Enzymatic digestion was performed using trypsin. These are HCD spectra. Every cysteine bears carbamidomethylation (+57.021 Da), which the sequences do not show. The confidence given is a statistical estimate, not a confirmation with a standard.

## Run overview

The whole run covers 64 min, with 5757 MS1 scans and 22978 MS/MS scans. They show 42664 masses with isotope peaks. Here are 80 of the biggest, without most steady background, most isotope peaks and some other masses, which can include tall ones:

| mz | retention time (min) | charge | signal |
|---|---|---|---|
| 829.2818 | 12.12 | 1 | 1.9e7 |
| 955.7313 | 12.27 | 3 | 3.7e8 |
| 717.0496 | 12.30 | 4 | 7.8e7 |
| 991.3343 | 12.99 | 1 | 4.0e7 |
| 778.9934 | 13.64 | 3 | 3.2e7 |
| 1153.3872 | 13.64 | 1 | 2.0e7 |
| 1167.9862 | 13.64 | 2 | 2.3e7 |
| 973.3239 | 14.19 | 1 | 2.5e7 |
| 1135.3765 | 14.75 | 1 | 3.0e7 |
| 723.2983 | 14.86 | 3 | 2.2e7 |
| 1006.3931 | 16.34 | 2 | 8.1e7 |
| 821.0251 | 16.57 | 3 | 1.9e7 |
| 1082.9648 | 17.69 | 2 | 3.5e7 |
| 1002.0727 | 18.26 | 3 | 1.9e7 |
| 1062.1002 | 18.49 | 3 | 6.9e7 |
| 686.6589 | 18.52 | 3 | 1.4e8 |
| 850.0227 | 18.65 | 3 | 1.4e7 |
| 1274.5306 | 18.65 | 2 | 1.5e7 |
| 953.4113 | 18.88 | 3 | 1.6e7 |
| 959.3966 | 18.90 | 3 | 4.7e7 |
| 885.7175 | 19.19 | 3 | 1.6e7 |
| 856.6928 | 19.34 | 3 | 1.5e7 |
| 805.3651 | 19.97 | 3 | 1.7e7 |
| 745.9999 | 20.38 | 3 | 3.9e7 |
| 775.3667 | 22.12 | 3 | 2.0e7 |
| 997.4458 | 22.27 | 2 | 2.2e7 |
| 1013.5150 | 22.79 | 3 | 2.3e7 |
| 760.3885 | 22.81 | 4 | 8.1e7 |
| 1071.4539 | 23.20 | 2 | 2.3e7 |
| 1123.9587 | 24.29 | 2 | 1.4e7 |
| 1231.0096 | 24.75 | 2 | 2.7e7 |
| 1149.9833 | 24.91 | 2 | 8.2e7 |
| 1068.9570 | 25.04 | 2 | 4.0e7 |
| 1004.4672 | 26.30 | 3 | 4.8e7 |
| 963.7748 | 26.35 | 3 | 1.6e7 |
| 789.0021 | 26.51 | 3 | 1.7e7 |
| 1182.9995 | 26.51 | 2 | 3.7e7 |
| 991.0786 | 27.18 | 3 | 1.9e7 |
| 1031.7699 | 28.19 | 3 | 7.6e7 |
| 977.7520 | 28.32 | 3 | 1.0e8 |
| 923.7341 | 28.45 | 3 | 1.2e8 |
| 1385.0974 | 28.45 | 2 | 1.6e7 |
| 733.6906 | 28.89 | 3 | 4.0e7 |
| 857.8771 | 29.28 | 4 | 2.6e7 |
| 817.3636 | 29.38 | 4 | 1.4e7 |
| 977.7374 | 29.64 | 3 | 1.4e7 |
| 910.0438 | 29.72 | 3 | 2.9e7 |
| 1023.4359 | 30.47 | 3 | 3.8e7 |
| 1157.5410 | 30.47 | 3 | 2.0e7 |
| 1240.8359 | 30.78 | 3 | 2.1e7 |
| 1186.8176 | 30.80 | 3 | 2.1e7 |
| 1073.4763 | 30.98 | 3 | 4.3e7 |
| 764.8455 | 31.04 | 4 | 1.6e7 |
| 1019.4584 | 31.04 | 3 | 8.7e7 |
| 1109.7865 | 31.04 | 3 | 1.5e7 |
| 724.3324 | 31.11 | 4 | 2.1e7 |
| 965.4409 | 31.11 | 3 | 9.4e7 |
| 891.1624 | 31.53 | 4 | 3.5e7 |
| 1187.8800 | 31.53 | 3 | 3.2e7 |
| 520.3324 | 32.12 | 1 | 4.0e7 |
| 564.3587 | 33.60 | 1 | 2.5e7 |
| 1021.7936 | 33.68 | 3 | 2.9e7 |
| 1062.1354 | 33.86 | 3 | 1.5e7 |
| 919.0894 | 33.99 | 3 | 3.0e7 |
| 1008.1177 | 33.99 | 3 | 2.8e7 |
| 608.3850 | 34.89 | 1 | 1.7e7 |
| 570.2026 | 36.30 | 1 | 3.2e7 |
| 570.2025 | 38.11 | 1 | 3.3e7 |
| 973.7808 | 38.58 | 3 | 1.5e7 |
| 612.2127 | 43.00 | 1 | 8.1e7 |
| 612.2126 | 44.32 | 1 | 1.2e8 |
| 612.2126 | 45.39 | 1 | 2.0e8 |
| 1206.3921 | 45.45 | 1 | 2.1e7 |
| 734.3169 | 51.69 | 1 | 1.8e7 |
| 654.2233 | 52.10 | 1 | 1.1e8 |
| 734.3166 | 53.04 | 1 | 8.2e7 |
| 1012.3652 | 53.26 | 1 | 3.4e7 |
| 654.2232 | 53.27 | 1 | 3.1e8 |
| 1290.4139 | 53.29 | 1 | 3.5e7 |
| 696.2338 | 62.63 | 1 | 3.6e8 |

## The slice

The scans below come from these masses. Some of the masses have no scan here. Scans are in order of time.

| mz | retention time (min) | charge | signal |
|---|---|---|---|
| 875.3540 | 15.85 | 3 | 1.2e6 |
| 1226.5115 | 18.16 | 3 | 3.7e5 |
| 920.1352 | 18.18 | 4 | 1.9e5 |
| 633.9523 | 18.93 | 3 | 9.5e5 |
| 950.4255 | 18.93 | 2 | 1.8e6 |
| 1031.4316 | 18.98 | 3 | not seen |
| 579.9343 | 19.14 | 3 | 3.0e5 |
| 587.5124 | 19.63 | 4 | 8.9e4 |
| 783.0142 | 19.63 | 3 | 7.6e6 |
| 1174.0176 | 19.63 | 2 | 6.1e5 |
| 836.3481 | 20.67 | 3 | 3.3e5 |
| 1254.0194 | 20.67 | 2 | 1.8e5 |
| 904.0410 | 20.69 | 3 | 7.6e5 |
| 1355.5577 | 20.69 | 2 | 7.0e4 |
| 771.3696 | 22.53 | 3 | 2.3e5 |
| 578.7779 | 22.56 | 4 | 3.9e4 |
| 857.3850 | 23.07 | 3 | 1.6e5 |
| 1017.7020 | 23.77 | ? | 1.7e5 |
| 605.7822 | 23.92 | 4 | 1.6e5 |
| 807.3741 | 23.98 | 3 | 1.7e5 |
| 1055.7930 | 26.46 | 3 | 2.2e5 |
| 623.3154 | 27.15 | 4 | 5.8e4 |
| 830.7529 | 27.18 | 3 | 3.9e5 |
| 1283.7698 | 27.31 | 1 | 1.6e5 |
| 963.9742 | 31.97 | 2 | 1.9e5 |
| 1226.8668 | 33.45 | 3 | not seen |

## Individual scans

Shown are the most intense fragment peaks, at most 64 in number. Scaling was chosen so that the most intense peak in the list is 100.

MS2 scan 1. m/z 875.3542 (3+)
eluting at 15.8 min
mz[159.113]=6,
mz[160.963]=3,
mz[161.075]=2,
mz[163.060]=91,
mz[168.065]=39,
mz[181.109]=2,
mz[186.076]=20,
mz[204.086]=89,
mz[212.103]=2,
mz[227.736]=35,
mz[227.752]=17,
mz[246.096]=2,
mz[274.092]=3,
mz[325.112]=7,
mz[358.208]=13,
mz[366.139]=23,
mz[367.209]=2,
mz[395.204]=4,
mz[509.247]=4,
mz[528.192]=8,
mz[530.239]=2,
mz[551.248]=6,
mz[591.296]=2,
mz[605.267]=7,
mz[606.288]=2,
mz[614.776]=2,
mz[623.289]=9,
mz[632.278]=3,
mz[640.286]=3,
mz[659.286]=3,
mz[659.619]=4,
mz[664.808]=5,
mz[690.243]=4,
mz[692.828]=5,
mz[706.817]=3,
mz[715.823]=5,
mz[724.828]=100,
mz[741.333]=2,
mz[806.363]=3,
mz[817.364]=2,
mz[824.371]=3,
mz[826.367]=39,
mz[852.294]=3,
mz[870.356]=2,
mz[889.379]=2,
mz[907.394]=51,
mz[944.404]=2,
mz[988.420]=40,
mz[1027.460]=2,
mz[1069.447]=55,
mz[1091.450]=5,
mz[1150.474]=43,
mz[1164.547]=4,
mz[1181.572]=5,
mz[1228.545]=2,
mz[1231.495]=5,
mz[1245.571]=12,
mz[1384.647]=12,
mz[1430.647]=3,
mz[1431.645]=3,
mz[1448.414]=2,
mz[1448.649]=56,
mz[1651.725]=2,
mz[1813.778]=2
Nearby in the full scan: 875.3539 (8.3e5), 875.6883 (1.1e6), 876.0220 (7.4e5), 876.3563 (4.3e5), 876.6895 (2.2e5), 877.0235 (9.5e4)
Sequence: SVAHN[Glycan:HexNAc2Hex6]MTM[Oxidation]PNK
Match probability: 0.90
What each peak is: a2 at 159.11 | oxonium HexNAc-2H2O at 168.07 | oxonium HexNAc-H2O at 186.08 | oxonium HexNAc at 204.09 | internal-PN at 212.10 | y3 at 358.21 | oxonium HexHexNAc at 366.14 | a4 at 367.21 | b4 at 395.20 | b5 at 509.25 | oxonium Hex2HexNAc at 528.19 | y9^2+ at 530.24 | Y2^3+ at 551.25 | Y3^3+ at 605.27 | y5 at 606.29 | Y0^2+ at 623.29 | b6 at 640.29 | Y4^3+ at 659.29 | Y4^3+ M+1 at 659.62 | Y1^2+ at 724.83 | b7 at 741.33 | b8-CH4SO at 824.37 | Y2^2+ at 826.37 | b8-H2O at 870.36 | Y3^2+ at 907.39 | Y5^2+ at 1069.45 | Y0 at 1245.57 | Y1 at 1448.65 | Y2 at 1651.73 | Y3 at 1813.78

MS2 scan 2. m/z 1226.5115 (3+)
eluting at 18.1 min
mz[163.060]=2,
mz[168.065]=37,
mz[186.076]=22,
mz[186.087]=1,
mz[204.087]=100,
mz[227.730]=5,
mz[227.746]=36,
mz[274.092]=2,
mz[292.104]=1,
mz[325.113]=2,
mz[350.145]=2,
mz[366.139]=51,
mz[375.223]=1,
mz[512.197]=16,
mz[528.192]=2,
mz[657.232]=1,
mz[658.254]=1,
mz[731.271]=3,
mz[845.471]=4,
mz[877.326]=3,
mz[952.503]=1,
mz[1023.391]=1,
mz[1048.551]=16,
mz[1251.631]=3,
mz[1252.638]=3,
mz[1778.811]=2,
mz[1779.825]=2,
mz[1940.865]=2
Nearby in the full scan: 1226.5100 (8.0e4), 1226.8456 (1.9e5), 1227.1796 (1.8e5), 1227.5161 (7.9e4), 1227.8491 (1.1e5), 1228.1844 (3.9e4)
Sequence: AN[Glycan:HexNAc7Hex6Fuc1NeuAc1]ATIEVK at M+1
Match probability: 0.90
What each peak is: oxonium HexNAc-2H2O at 168.07 | oxonium HexNAc-H2O at 186.08 | b2 at 186.09 | oxonium HexNAc at 204.09 | oxonium NeuAc-H2O at 274.09 | oxonium NeuAc at 292.10 | oxonium HexHexNAc at 366.14 | y3 at 375.22 | oxonium HexHexNAcFuc at 512.20 | oxonium Hex2HexNAc at 528.19 | oxonium HexHexNAcNeuAc at 657.23 | Y0 at 845.47 | Y1 at 1048.55 | Y2 at 1251.63 | Y2 M+1 at 1252.64

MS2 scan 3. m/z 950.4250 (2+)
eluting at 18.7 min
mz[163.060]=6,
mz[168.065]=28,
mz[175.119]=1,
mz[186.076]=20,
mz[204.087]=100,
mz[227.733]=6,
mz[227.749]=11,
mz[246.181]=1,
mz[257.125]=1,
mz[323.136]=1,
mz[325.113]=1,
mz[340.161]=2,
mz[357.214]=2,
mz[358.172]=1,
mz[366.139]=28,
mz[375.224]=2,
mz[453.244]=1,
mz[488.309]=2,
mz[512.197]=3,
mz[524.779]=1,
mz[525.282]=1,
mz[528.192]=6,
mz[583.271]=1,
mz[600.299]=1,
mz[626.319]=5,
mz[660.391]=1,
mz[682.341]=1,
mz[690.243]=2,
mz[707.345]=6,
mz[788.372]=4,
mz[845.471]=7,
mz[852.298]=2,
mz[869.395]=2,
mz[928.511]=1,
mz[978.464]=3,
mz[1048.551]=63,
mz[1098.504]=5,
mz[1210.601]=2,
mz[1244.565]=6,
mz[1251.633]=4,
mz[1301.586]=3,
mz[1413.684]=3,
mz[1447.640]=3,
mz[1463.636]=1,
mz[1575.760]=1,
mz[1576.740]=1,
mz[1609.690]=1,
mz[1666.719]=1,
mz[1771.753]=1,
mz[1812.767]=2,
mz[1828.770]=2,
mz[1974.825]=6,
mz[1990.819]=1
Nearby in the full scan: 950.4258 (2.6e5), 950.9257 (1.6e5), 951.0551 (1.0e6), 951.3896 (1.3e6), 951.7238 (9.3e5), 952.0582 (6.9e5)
Sequence: ANATIEVK, glycosylated (about 1054 Da of glycan, composition uncertain)
Match probability: 0.90
What each peak is: oxonium HexNAc-2H2O at 168.07 | oxonium HexNAc-H2O at 186.08 | oxonium HexNAc at 204.09 | y2 at 246.18 | b3 at 257.13 | b4-H2O at 340.16 | y3-H2O at 357.21 | b4 at 358.17 | oxonium HexHexNAc at 366.14 | y3 at 375.22 | b5-H2O at 453.24 | y4 at 488.31 | Y1^2+ at 524.78 | Y1^2+ M+1 at 525.28 | oxonium Hex2HexNAc at 528.19 | b6-NH3 at 583.27 | b6 at 600.30 | Y2^2+ at 626.32 | y6 at 660.39 | b7-NH3 at 682.34 | Y3^2+ at 707.35 | Y4^2+ at 788.37 | Y0 at 845.47 | Y5^2+ at 869.40 | Y1 at 1048.55 | Y2 at 1251.63 | Y3 at 1413.68

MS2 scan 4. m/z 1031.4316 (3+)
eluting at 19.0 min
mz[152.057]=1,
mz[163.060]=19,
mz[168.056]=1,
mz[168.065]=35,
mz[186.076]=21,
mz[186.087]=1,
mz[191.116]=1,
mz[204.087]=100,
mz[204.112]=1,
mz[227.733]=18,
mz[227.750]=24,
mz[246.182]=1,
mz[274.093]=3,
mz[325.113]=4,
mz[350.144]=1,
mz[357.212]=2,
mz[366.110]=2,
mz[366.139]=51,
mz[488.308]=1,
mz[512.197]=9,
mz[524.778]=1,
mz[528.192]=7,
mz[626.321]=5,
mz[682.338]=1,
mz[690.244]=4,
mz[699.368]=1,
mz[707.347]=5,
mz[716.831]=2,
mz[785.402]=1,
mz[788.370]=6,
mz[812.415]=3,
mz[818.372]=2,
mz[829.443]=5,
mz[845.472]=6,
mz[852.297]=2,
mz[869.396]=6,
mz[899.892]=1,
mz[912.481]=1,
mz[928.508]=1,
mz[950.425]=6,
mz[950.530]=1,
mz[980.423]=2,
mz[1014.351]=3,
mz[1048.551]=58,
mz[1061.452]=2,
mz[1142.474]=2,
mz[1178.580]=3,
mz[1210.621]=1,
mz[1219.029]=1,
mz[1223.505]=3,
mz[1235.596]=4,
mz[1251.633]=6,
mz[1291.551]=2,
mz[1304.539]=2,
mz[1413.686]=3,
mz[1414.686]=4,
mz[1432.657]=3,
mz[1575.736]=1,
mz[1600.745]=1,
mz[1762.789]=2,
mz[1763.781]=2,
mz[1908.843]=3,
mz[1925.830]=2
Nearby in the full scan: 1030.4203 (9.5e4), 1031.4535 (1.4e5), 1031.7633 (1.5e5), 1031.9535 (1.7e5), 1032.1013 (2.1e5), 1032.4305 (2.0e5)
Sequence: ANATIEVK, glycosylated (about 2247 Da of glycan, composition uncertain)
Match probability: 0.90
What each peak is: oxonium HexNAc-2H2O at 168.07 | oxonium HexNAc-H2O at 186.08 | b2 at 186.09 | oxonium HexNAc at 204.09 | y2 at 246.18 | oxonium NeuAc-H2O at 274.09 | y3-H2O at 357.21 | oxonium HexHexNAc at 366.14 | y4 at 488.31 | oxonium HexHexNAcFuc at 512.20 | Y1^2+ at 524.78 | oxonium Hex2HexNAc at 528.19 | Y2^2+ at 626.32 | b7-NH3 at 682.34 | b7 at 699.37 | Y3^2+ at 707.35 | Y4^2+ at 788.37 | Y0 at 845.47 | Y5^2+ at 869.40 | Y1 at 1048.55 | Y2 at 1251.63 | Y3 at 1413.69 | Y3 M+1 at 1414.69 | Y4 at 1575.74

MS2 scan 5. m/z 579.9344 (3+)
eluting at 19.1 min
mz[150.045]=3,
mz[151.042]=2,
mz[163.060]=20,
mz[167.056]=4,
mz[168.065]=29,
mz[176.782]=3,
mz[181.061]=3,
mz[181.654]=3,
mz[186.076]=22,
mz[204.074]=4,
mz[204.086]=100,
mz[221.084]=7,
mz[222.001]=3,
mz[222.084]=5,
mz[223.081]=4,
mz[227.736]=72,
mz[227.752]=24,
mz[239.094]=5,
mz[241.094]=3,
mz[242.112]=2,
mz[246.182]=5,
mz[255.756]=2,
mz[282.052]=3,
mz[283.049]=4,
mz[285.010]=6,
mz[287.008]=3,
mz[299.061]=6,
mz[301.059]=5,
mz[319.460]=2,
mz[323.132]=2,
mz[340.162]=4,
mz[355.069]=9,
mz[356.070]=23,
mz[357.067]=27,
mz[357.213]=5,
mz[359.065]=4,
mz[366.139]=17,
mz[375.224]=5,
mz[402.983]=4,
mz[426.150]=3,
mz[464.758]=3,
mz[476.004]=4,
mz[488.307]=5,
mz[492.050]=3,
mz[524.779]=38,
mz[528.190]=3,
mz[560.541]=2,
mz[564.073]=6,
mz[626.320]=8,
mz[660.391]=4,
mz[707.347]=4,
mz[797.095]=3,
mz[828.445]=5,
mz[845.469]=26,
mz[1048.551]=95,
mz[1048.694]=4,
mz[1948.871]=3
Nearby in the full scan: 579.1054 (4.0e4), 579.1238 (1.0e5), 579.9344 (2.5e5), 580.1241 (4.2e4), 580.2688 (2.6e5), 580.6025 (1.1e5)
Sequence: AN[Glycan:HexNAc2Hex3]ATIEVK
Match probability: 0.90
What each peak is: oxonium HexNAc-2H2O at 168.07 | oxonium HexNAc-H2O at 186.08 | oxonium HexNAc at 204.09 | y2 at 246.18 | b4-H2O at 340.16 | y3-H2O at 357.21 | oxonium HexHexNAc at 366.14 | y3 at 375.22 | y4 at 488.31 | Y1^2+ at 524.78 | oxonium Hex2HexNAc at 528.19 | Y2^2+ at 626.32 | y6 at 660.39 | Y3^2+ at 707.35 | Y0 at 845.47 | Y1 at 1048.55

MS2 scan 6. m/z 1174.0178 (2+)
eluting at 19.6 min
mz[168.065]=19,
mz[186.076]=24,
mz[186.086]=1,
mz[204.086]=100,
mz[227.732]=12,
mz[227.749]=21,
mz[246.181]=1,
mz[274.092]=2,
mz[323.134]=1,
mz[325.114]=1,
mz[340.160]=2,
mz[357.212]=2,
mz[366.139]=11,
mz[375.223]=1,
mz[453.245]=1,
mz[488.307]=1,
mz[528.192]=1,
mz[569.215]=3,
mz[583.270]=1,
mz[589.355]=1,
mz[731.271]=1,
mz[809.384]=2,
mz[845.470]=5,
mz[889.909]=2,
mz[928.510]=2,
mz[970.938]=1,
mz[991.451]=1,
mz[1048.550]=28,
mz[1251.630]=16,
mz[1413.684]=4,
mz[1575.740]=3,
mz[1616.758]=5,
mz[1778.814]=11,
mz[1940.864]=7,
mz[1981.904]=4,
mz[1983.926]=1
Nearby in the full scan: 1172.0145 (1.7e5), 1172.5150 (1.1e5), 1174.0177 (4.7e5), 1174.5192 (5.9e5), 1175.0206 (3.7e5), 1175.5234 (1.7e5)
Sequence: AN[Glycan:HexNAc5Hex3]ATIEVK
Match probability: 0.90
What each peak is: oxonium HexNAc-2H2O at 168.07 | oxonium HexNAc-H2O at 186.08 | b2 at 186.09 | oxonium HexNAc at 204.09 | y2 at 246.18 | b4-H2O at 340.16 | y3-H2O at 357.21 | oxonium HexHexNAc at 366.14 | y3 at 375.22 | b5-H2O at 453.25 | y4 at 488.31 | oxonium Hex2HexNAc at 528.19 | b6-NH3 at 583.27 | y5 at 589.36 | Y0 at 845.47 | Y1 at 1048.55 | Y2 at 1251.63 | Y3 at 1413.68 | Y4 at 1575.74

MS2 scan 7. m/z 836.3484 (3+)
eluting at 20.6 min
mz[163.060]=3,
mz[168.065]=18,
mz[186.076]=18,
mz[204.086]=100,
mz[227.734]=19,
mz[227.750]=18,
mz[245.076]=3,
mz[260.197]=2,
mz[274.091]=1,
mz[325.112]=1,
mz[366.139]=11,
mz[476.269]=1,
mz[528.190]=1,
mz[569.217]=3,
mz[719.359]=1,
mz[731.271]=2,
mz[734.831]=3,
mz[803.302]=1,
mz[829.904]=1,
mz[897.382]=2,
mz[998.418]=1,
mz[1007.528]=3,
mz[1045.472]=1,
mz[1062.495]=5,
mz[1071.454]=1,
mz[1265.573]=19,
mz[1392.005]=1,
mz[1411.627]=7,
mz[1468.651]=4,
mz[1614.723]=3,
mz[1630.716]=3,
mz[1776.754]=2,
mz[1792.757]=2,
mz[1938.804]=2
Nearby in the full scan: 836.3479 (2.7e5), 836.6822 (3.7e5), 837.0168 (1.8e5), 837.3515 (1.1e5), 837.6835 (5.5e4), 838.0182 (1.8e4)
Sequence: DEVN[Glycan:HexNAc4Hex3Fuc1]ETDLK
Match probability: 0.90
What each peak is: oxonium HexNAc-2H2O at 168.07 | oxonium HexNAc-H2O at 186.08 | oxonium HexNAc at 204.09 | b2 at 245.08 | y2 at 260.20 | oxonium HexHexNAc at 366.14 | y4 at 476.27 | oxonium Hex2HexNAc at 528.19 | b5-H2O at 569.22 | y6 at 719.36 | Y2^2+ at 734.83 | b7 at 803.30 | Y0 at 1062.50 | Y1 at 1265.57 | Y1+Fuc at 1411.63 | Y2 at 1468.65 | Y2+Fuc at 1614.72 | Y3 at 1630.72 | Y4 at 1792.76

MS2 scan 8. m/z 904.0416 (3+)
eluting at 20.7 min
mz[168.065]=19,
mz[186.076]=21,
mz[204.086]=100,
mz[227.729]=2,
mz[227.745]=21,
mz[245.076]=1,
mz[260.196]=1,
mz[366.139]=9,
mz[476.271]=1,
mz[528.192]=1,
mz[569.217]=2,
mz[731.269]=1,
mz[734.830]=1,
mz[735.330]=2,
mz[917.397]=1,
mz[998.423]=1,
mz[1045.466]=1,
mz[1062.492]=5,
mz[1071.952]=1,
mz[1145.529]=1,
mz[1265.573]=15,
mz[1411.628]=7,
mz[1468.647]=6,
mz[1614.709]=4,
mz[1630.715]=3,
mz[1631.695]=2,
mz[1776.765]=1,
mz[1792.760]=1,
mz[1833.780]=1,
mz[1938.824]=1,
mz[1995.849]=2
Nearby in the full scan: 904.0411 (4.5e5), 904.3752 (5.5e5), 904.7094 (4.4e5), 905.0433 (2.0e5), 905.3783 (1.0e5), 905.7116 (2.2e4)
Sequence: DEVN[Glycan:HexNAc5Hex3Fuc1]ETDLK
Match probability: 0.90
What each peak is: oxonium HexNAc-2H2O at 168.07 | oxonium HexNAc-H2O at 186.08 | oxonium HexNAc at 204.09 | b2 at 245.08 | y2 at 260.20 | oxonium HexHexNAc at 366.14 | y4 at 476.27 | oxonium Hex2HexNAc at 528.19 | b5-H2O at 569.22 | Y2^2+ at 734.83 | Y2^2+ M+1 at 735.33 | Y0 at 1062.49 | Y1 at 1265.57 | Y1+Fuc at 1411.63 | Y2 at 1468.65 | Y2+Fuc at 1614.71 | Y3 at 1630.72 | Y4 at 1792.76

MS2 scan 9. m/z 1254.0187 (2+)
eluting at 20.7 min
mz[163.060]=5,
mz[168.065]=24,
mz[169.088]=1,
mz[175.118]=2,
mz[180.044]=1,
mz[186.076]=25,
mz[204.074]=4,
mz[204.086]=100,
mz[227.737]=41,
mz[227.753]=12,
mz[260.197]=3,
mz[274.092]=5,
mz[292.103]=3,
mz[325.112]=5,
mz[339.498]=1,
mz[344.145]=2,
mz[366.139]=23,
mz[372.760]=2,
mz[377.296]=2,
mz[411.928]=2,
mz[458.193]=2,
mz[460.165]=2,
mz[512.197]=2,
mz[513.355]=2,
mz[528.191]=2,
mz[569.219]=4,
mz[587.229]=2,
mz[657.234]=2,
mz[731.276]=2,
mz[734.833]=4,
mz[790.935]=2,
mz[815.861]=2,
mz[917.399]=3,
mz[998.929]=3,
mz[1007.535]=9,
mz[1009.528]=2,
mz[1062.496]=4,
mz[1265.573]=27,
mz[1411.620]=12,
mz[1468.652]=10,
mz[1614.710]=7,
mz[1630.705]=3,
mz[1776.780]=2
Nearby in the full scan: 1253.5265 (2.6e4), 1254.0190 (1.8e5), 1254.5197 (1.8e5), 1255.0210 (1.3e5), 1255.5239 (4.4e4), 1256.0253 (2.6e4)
Sequence: DEVNETDLK plus an N-glycan near 1445 Da; its composition is open
Match probability: 0.90
What each peak is: oxonium HexNAc-2H2O at 168.07 | oxonium HexNAc-H2O at 186.08 | oxonium HexNAc at 204.09 | y2 at 260.20 | b3 at 344.15 | oxonium HexHexNAc at 366.14 | b4 at 458.19 | internal-NETD at 460.17 | oxonium HexHexNAcFuc at 512.20 | oxonium Hex2HexNAc at 528.19 | b5-H2O at 569.22 | b5 at 587.23 | Y2^2+ at 734.83 | Y3^2+ at 815.86 | Y0 at 1062.50 | Y1 at 1265.57 | Y1+Fuc at 1411.62 | Y2 at 1468.65 | Y2+Fuc at 1614.71 | Y3 at 1630.71

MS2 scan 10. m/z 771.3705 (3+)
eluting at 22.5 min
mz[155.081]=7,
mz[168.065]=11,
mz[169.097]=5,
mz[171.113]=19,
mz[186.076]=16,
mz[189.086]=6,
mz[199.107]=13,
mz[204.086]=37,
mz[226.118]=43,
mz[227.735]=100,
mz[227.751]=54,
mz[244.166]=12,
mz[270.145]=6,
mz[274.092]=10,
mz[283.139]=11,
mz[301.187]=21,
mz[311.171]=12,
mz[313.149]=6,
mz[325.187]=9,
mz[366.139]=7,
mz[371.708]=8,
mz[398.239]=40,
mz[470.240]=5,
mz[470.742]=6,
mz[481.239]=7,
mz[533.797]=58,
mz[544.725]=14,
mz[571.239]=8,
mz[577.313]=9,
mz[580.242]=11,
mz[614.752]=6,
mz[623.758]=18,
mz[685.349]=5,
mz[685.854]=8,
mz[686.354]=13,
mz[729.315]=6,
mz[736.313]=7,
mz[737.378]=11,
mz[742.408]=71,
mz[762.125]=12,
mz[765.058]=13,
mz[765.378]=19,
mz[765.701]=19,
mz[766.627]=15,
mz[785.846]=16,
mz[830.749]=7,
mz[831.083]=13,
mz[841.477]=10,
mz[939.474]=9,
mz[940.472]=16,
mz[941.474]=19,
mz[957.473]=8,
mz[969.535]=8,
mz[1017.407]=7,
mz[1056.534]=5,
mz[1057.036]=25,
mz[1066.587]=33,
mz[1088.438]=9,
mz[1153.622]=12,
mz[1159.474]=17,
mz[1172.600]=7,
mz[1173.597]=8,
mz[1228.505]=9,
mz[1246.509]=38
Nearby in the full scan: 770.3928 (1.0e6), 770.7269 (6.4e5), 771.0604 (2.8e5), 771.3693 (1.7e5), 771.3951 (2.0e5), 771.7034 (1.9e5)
Sequence: STSASSHACQAASPQVPAAASTPK
Match probability: 0.90
What each peak is: internal-PA at 169.10 | internal-TP-CO at 171.11 | b2 at 189.09 | internal-TP at 199.11 | internal-PQ at 226.12 | y2 at 244.17 | internal-PAAA at 311.17 | internal-SPQ at 313.15 | internal-PQV at 325.19 | y8^2+ at 371.71 | y11^2+ at 533.80 | b11^2+ at 544.73 | b12-H2O^2+ at 571.24 | y12^2+ at 577.31 | b12^2+ at 580.24 | b13-H2O^2+ at 614.75 | b13^2+ at 623.76 | b8 at 729.32 | b15^2+ at 736.31 | y8 at 742.41 | b16^2+ at 785.85 | y9 at 841.48 | y10 at 969.54 | b10 at 1017.41 | y11 at 1066.59 | b11 at 1088.44 | y12 at 1153.62 | b12 at 1159.47 | b13-H2O at 1228.51 | b13 at 1246.51

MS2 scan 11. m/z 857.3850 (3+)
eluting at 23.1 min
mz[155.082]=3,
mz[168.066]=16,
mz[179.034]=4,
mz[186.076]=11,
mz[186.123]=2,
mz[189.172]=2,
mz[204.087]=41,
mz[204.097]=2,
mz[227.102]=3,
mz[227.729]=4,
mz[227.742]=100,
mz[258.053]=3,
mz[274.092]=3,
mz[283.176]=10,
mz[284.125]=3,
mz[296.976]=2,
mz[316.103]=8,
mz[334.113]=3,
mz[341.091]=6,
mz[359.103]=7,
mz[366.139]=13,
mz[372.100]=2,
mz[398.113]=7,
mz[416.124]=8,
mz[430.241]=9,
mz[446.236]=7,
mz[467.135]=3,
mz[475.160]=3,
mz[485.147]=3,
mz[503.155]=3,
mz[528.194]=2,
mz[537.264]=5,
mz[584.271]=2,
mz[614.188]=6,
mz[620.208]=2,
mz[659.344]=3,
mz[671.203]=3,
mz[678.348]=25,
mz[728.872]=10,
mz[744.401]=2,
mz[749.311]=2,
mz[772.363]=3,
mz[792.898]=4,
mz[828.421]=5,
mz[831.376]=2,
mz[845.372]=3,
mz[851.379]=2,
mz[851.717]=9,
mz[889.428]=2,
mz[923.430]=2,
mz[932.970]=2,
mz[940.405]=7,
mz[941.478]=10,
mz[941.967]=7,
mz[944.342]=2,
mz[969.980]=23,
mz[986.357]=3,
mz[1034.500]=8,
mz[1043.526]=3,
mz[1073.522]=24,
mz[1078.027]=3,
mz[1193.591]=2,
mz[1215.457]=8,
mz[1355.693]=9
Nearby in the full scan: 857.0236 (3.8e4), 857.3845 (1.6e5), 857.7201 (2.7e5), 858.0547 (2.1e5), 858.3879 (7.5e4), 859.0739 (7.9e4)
Sequence: CN[Ammonia-loss]TGSEGPEAQTPGKPSTETQPGTR
Match probability: 0.75
What each peak is: internal-GP at 155.08 | internal-GK at 186.12 | internal-PE at 227.10 | b2 at 258.05 | internal-PGK at 283.18 | internal-EGP at 284.13 | b3-H2O at 341.09 | b3 at 359.10 | b4-H2O at 398.11 | b4 at 416.12 | y4 at 430.24 | a5 at 475.16 | b5-H2O at 485.15 | b5 at 503.16 | y10^2+ at 537.26 | b6-H2O at 614.19 | y6 at 659.34 | b7-H2O at 671.20 | y13^2+ at 678.35 | y14^2+ at 728.87 | b15^2+ at 749.31 | y15^2+ at 792.90 | y16^2+ at 828.42 | precursor-H2O^3+ at 851.38 | precursor-NH3^3+ at 851.72 | y8 at 889.43 | y18^2+ at 941.48 | y19^2+ at 969.98 | b10 at 986.36 | y20^2+ at 1034.50 | y10 at 1073.52 | y21^2+ at 1078.03 | b12 at 1215.46 | y13 at 1355.69

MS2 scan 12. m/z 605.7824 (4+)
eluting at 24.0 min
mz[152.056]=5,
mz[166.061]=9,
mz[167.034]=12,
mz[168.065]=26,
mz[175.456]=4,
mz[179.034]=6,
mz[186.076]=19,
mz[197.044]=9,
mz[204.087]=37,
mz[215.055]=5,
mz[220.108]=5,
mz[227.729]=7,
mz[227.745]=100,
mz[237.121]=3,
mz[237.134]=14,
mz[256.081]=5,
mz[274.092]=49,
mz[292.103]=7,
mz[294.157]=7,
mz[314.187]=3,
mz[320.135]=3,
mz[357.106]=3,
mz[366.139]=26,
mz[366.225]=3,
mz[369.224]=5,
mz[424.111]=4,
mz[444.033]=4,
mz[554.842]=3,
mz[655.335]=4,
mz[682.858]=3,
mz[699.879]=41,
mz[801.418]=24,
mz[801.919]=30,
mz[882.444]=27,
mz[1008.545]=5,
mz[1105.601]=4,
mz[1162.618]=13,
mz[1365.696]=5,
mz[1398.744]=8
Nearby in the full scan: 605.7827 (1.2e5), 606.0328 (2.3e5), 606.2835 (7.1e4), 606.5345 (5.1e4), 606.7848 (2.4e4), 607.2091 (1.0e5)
Sequence: unknown

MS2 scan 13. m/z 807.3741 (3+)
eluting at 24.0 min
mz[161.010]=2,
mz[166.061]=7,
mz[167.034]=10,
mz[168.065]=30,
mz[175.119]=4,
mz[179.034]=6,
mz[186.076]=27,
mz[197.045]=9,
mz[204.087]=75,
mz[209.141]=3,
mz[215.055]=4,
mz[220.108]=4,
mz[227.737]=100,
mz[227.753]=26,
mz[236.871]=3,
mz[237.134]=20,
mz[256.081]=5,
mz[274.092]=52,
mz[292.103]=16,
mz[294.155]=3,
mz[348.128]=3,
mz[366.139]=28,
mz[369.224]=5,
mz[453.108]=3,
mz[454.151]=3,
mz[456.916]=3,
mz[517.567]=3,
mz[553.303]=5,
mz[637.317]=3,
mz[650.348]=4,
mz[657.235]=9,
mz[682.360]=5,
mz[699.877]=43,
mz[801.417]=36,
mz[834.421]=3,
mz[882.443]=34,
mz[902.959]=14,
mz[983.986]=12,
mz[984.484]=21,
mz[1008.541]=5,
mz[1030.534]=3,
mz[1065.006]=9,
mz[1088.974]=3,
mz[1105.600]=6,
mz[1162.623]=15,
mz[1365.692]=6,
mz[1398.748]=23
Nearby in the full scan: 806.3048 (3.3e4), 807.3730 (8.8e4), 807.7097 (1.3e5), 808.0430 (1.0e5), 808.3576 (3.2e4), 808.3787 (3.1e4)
Sequence: VHGPPAET[Glycan:O-HexNAc2Hex2NeuAc1]LQPPR
Match probability: 0.90
What each peak is: oxonium HexNAc-2H2O at 168.07 | y1 at 175.12 | oxonium HexNAc-H2O at 186.08 | oxonium HexNAc at 204.09 | a2 at 209.14 | b2 at 237.13 | oxonium NeuAc-H2O at 274.09 | oxonium NeuAc at 292.10 | b3 at 294.16 | oxonium HexHexNAc at 366.14 | y3 at 369.22 | y10^2+ at 553.30 | y12^2+ at 650.35 | oxonium HexHexNAcNeuAc at 657.24 | Y0^2+ at 699.88 | Y1^2+ at 801.42 | y9 at 1008.54 | b10 at 1030.53 | y10 at 1105.60 | y11 at 1162.62 | Y0 at 1398.75

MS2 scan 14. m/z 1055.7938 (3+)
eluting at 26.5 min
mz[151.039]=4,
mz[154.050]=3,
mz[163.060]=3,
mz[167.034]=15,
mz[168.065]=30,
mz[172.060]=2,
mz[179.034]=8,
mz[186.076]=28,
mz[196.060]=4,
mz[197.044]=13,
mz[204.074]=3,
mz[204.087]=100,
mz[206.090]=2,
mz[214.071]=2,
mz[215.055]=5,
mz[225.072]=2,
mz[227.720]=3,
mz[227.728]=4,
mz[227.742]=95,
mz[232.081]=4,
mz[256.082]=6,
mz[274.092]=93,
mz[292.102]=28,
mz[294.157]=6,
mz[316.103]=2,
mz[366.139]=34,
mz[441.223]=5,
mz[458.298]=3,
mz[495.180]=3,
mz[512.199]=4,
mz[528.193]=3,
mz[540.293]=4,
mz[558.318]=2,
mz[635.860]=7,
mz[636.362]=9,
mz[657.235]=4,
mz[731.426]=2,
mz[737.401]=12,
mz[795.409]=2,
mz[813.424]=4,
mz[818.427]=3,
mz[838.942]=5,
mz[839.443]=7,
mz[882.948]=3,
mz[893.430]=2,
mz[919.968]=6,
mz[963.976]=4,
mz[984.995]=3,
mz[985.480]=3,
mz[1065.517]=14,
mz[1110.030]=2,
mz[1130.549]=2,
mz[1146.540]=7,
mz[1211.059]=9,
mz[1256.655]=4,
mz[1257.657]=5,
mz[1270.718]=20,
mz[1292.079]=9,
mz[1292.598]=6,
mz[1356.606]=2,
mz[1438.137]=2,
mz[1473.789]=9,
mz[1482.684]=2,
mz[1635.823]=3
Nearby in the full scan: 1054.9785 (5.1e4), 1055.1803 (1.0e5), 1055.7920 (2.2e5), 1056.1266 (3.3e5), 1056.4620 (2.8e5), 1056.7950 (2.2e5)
Sequence: none found

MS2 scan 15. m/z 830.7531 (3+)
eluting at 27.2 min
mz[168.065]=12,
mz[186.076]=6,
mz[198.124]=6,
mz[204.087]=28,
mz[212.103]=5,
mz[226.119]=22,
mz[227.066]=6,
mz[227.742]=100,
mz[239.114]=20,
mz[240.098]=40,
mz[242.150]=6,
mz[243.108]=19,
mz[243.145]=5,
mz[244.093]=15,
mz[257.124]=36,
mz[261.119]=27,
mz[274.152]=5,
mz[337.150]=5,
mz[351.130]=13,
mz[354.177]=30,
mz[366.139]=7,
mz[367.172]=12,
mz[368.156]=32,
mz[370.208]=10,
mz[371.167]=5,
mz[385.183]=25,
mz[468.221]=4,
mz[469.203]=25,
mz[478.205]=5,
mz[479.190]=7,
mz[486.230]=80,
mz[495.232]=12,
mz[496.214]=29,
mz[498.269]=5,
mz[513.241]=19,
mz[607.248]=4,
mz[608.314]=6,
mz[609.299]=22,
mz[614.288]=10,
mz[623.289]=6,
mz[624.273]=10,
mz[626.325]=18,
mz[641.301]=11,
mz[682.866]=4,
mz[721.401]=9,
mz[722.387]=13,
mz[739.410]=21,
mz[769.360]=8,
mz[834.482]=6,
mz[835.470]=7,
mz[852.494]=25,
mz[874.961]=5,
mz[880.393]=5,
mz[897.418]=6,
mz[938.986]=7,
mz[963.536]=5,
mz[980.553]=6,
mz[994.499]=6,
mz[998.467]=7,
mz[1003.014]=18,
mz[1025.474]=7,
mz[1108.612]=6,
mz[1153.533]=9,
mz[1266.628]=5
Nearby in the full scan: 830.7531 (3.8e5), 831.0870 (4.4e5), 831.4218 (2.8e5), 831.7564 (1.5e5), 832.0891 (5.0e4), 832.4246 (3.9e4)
Sequence: QQQQLLIQQQQQQQQQPQQN
Match probability: 0.99
What each peak is: internal-QP-CO at 198.12 | internal-QP at 226.12 | b2-H2O at 239.11 | b2-NH3 at 240.10 | internal-QL at 242.15 | y2-H2O at 243.11 | y2-NH3 at 244.09 | b2 at 257.12 | y2 at 261.12 | internal-QQP at 354.18 | b3-H2O at 367.17 | b3-NH3 at 368.16 | internal-QQL at 370.21 | y3-H2O at 371.17 | b3 at 385.18 | y4-H2O at 468.22 | y4-NH3 at 469.20 | y4 at 486.23 | b4-H2O at 495.23 | b4-NH3 at 496.21 | internal-QQQL at 498.27 | b4 at 513.24 | b5-H2O at 608.31 | b5-NH3 at 609.30 | y5 at 614.29 | b5 at 626.33 | b6-H2O at 721.40 | b6-NH3 at 722.39 | b6 at 739.41 | b7-H2O at 834.48 | b7-NH3 at 835.47 | b7 at 852.49 | b8 at 980.55 | y8 at 998.47 | b9 at 1108.61

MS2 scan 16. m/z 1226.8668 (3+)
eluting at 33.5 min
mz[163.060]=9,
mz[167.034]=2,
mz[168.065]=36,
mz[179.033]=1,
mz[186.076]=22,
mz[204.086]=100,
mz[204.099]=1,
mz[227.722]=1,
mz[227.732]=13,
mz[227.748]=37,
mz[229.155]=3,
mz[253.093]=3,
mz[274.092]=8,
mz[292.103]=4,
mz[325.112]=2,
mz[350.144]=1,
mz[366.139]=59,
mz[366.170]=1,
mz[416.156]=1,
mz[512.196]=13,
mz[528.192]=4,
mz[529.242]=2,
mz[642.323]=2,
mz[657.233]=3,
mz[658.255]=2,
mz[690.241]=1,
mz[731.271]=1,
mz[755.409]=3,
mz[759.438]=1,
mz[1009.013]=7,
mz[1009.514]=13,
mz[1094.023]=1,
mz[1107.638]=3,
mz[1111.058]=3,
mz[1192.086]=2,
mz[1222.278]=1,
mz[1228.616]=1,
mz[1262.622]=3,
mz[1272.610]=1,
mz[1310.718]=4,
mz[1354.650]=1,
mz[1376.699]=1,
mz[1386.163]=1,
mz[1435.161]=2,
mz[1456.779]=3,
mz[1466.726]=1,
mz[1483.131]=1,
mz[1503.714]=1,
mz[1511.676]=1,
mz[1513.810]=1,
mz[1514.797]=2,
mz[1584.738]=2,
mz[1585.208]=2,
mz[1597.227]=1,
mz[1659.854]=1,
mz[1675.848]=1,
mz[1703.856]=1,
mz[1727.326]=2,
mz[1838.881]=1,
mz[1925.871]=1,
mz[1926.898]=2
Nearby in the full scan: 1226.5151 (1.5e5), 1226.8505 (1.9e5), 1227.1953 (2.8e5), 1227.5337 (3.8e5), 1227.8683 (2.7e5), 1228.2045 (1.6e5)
Sequence: HDYILLPEGALTNTTR, glycosylated (about 1865 Da of glycan, composition uncertain)
Match probability: 0.90
What each peak is: oxonium HexNAc-2H2O at 168.07 | oxonium HexNAc-H2O at 186.08 | oxonium HexNAc at 204.09 | b2 at 253.09 | oxonium HexHexNAc at 366.14 | b3 at 416.16 | oxonium Hex2HexNAc at 528.19 | b4 at 529.24 | b5 at 642.32 | b6 at 755.41 | Y1^2+ at 1009.01 | Y1^2+ M+1 at 1009.51 | Y4^2+ at 1272.61 | y15-NH3 at 1659.85

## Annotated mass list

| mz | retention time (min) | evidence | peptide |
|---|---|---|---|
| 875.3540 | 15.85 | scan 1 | SVAHN[Glycan:HexNAc2Hex6]MTM[Oxidation]PNK |
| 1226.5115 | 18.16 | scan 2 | AN[Glycan:HexNAc7Hex6Fuc1NeuAc1]ATIEVK at M+1 |
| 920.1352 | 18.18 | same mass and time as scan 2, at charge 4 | AN[Glycan:HexNAc7Hex6Fuc1NeuAc1]ATIEVK at M+1 |
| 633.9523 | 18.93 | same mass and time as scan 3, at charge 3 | ANATIEVK carrying about 1054 Da of N-glycan of unsettled composition |
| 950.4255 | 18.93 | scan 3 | ANATIEVK plus an N-glycan near 1054 Da; its composition is open |
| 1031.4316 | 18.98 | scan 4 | ANATIEVK, glycosylated (about 2247 Da of glycan, composition uncertain) |
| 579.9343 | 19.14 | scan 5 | AN[Glycan:HexNAc2Hex3]ATIEVK |
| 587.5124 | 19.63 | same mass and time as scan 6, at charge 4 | AN[Glycan:HexNAc5Hex3]ATIEVK |
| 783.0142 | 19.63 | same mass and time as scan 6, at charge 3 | AN[Glycan:HexNAc5Hex3]ATIEVK |
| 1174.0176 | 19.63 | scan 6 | AN[Glycan:HexNAc5Hex3]ATIEVK |
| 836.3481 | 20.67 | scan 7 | DEVN[Glycan:HexNAc4Hex3Fuc1]ETDLK |
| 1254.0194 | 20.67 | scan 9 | DEVNETDLK, glycosylated (about 1445 Da of glycan, composition uncertain) |
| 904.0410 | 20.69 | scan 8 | DEVN[Glycan:HexNAc5Hex3Fuc1]ETDLK |
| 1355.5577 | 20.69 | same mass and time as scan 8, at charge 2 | DEVN[Glycan:HexNAc5Hex3Fuc1]ETDLK |
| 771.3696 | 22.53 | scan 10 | STSASSHACQAASPQVPAAASTPK |
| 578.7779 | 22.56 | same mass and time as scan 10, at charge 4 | STSASSHACQAASPQVPAAASTPK |
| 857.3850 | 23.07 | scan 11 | CN[Ammonia-loss]TGSEGPEAQTPGKPSTETQPGTR (uncertain) |
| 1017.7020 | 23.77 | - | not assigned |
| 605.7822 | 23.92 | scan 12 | not assigned |
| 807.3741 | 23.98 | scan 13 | VHGPPAET[Glycan:O-HexNAc2Hex2NeuAc1]LQPPR |
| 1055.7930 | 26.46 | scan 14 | not assigned |
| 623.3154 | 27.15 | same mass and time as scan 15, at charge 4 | QQQQLLIQQQQQQQQQPQQN |
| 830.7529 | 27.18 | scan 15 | QQQQLLIQQQQQQQQQPQQN |
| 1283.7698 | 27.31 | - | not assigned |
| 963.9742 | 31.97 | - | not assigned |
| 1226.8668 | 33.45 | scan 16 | HDYILLPEGALTNTTR plus an N-glycan near 1865 Da; its composition is open |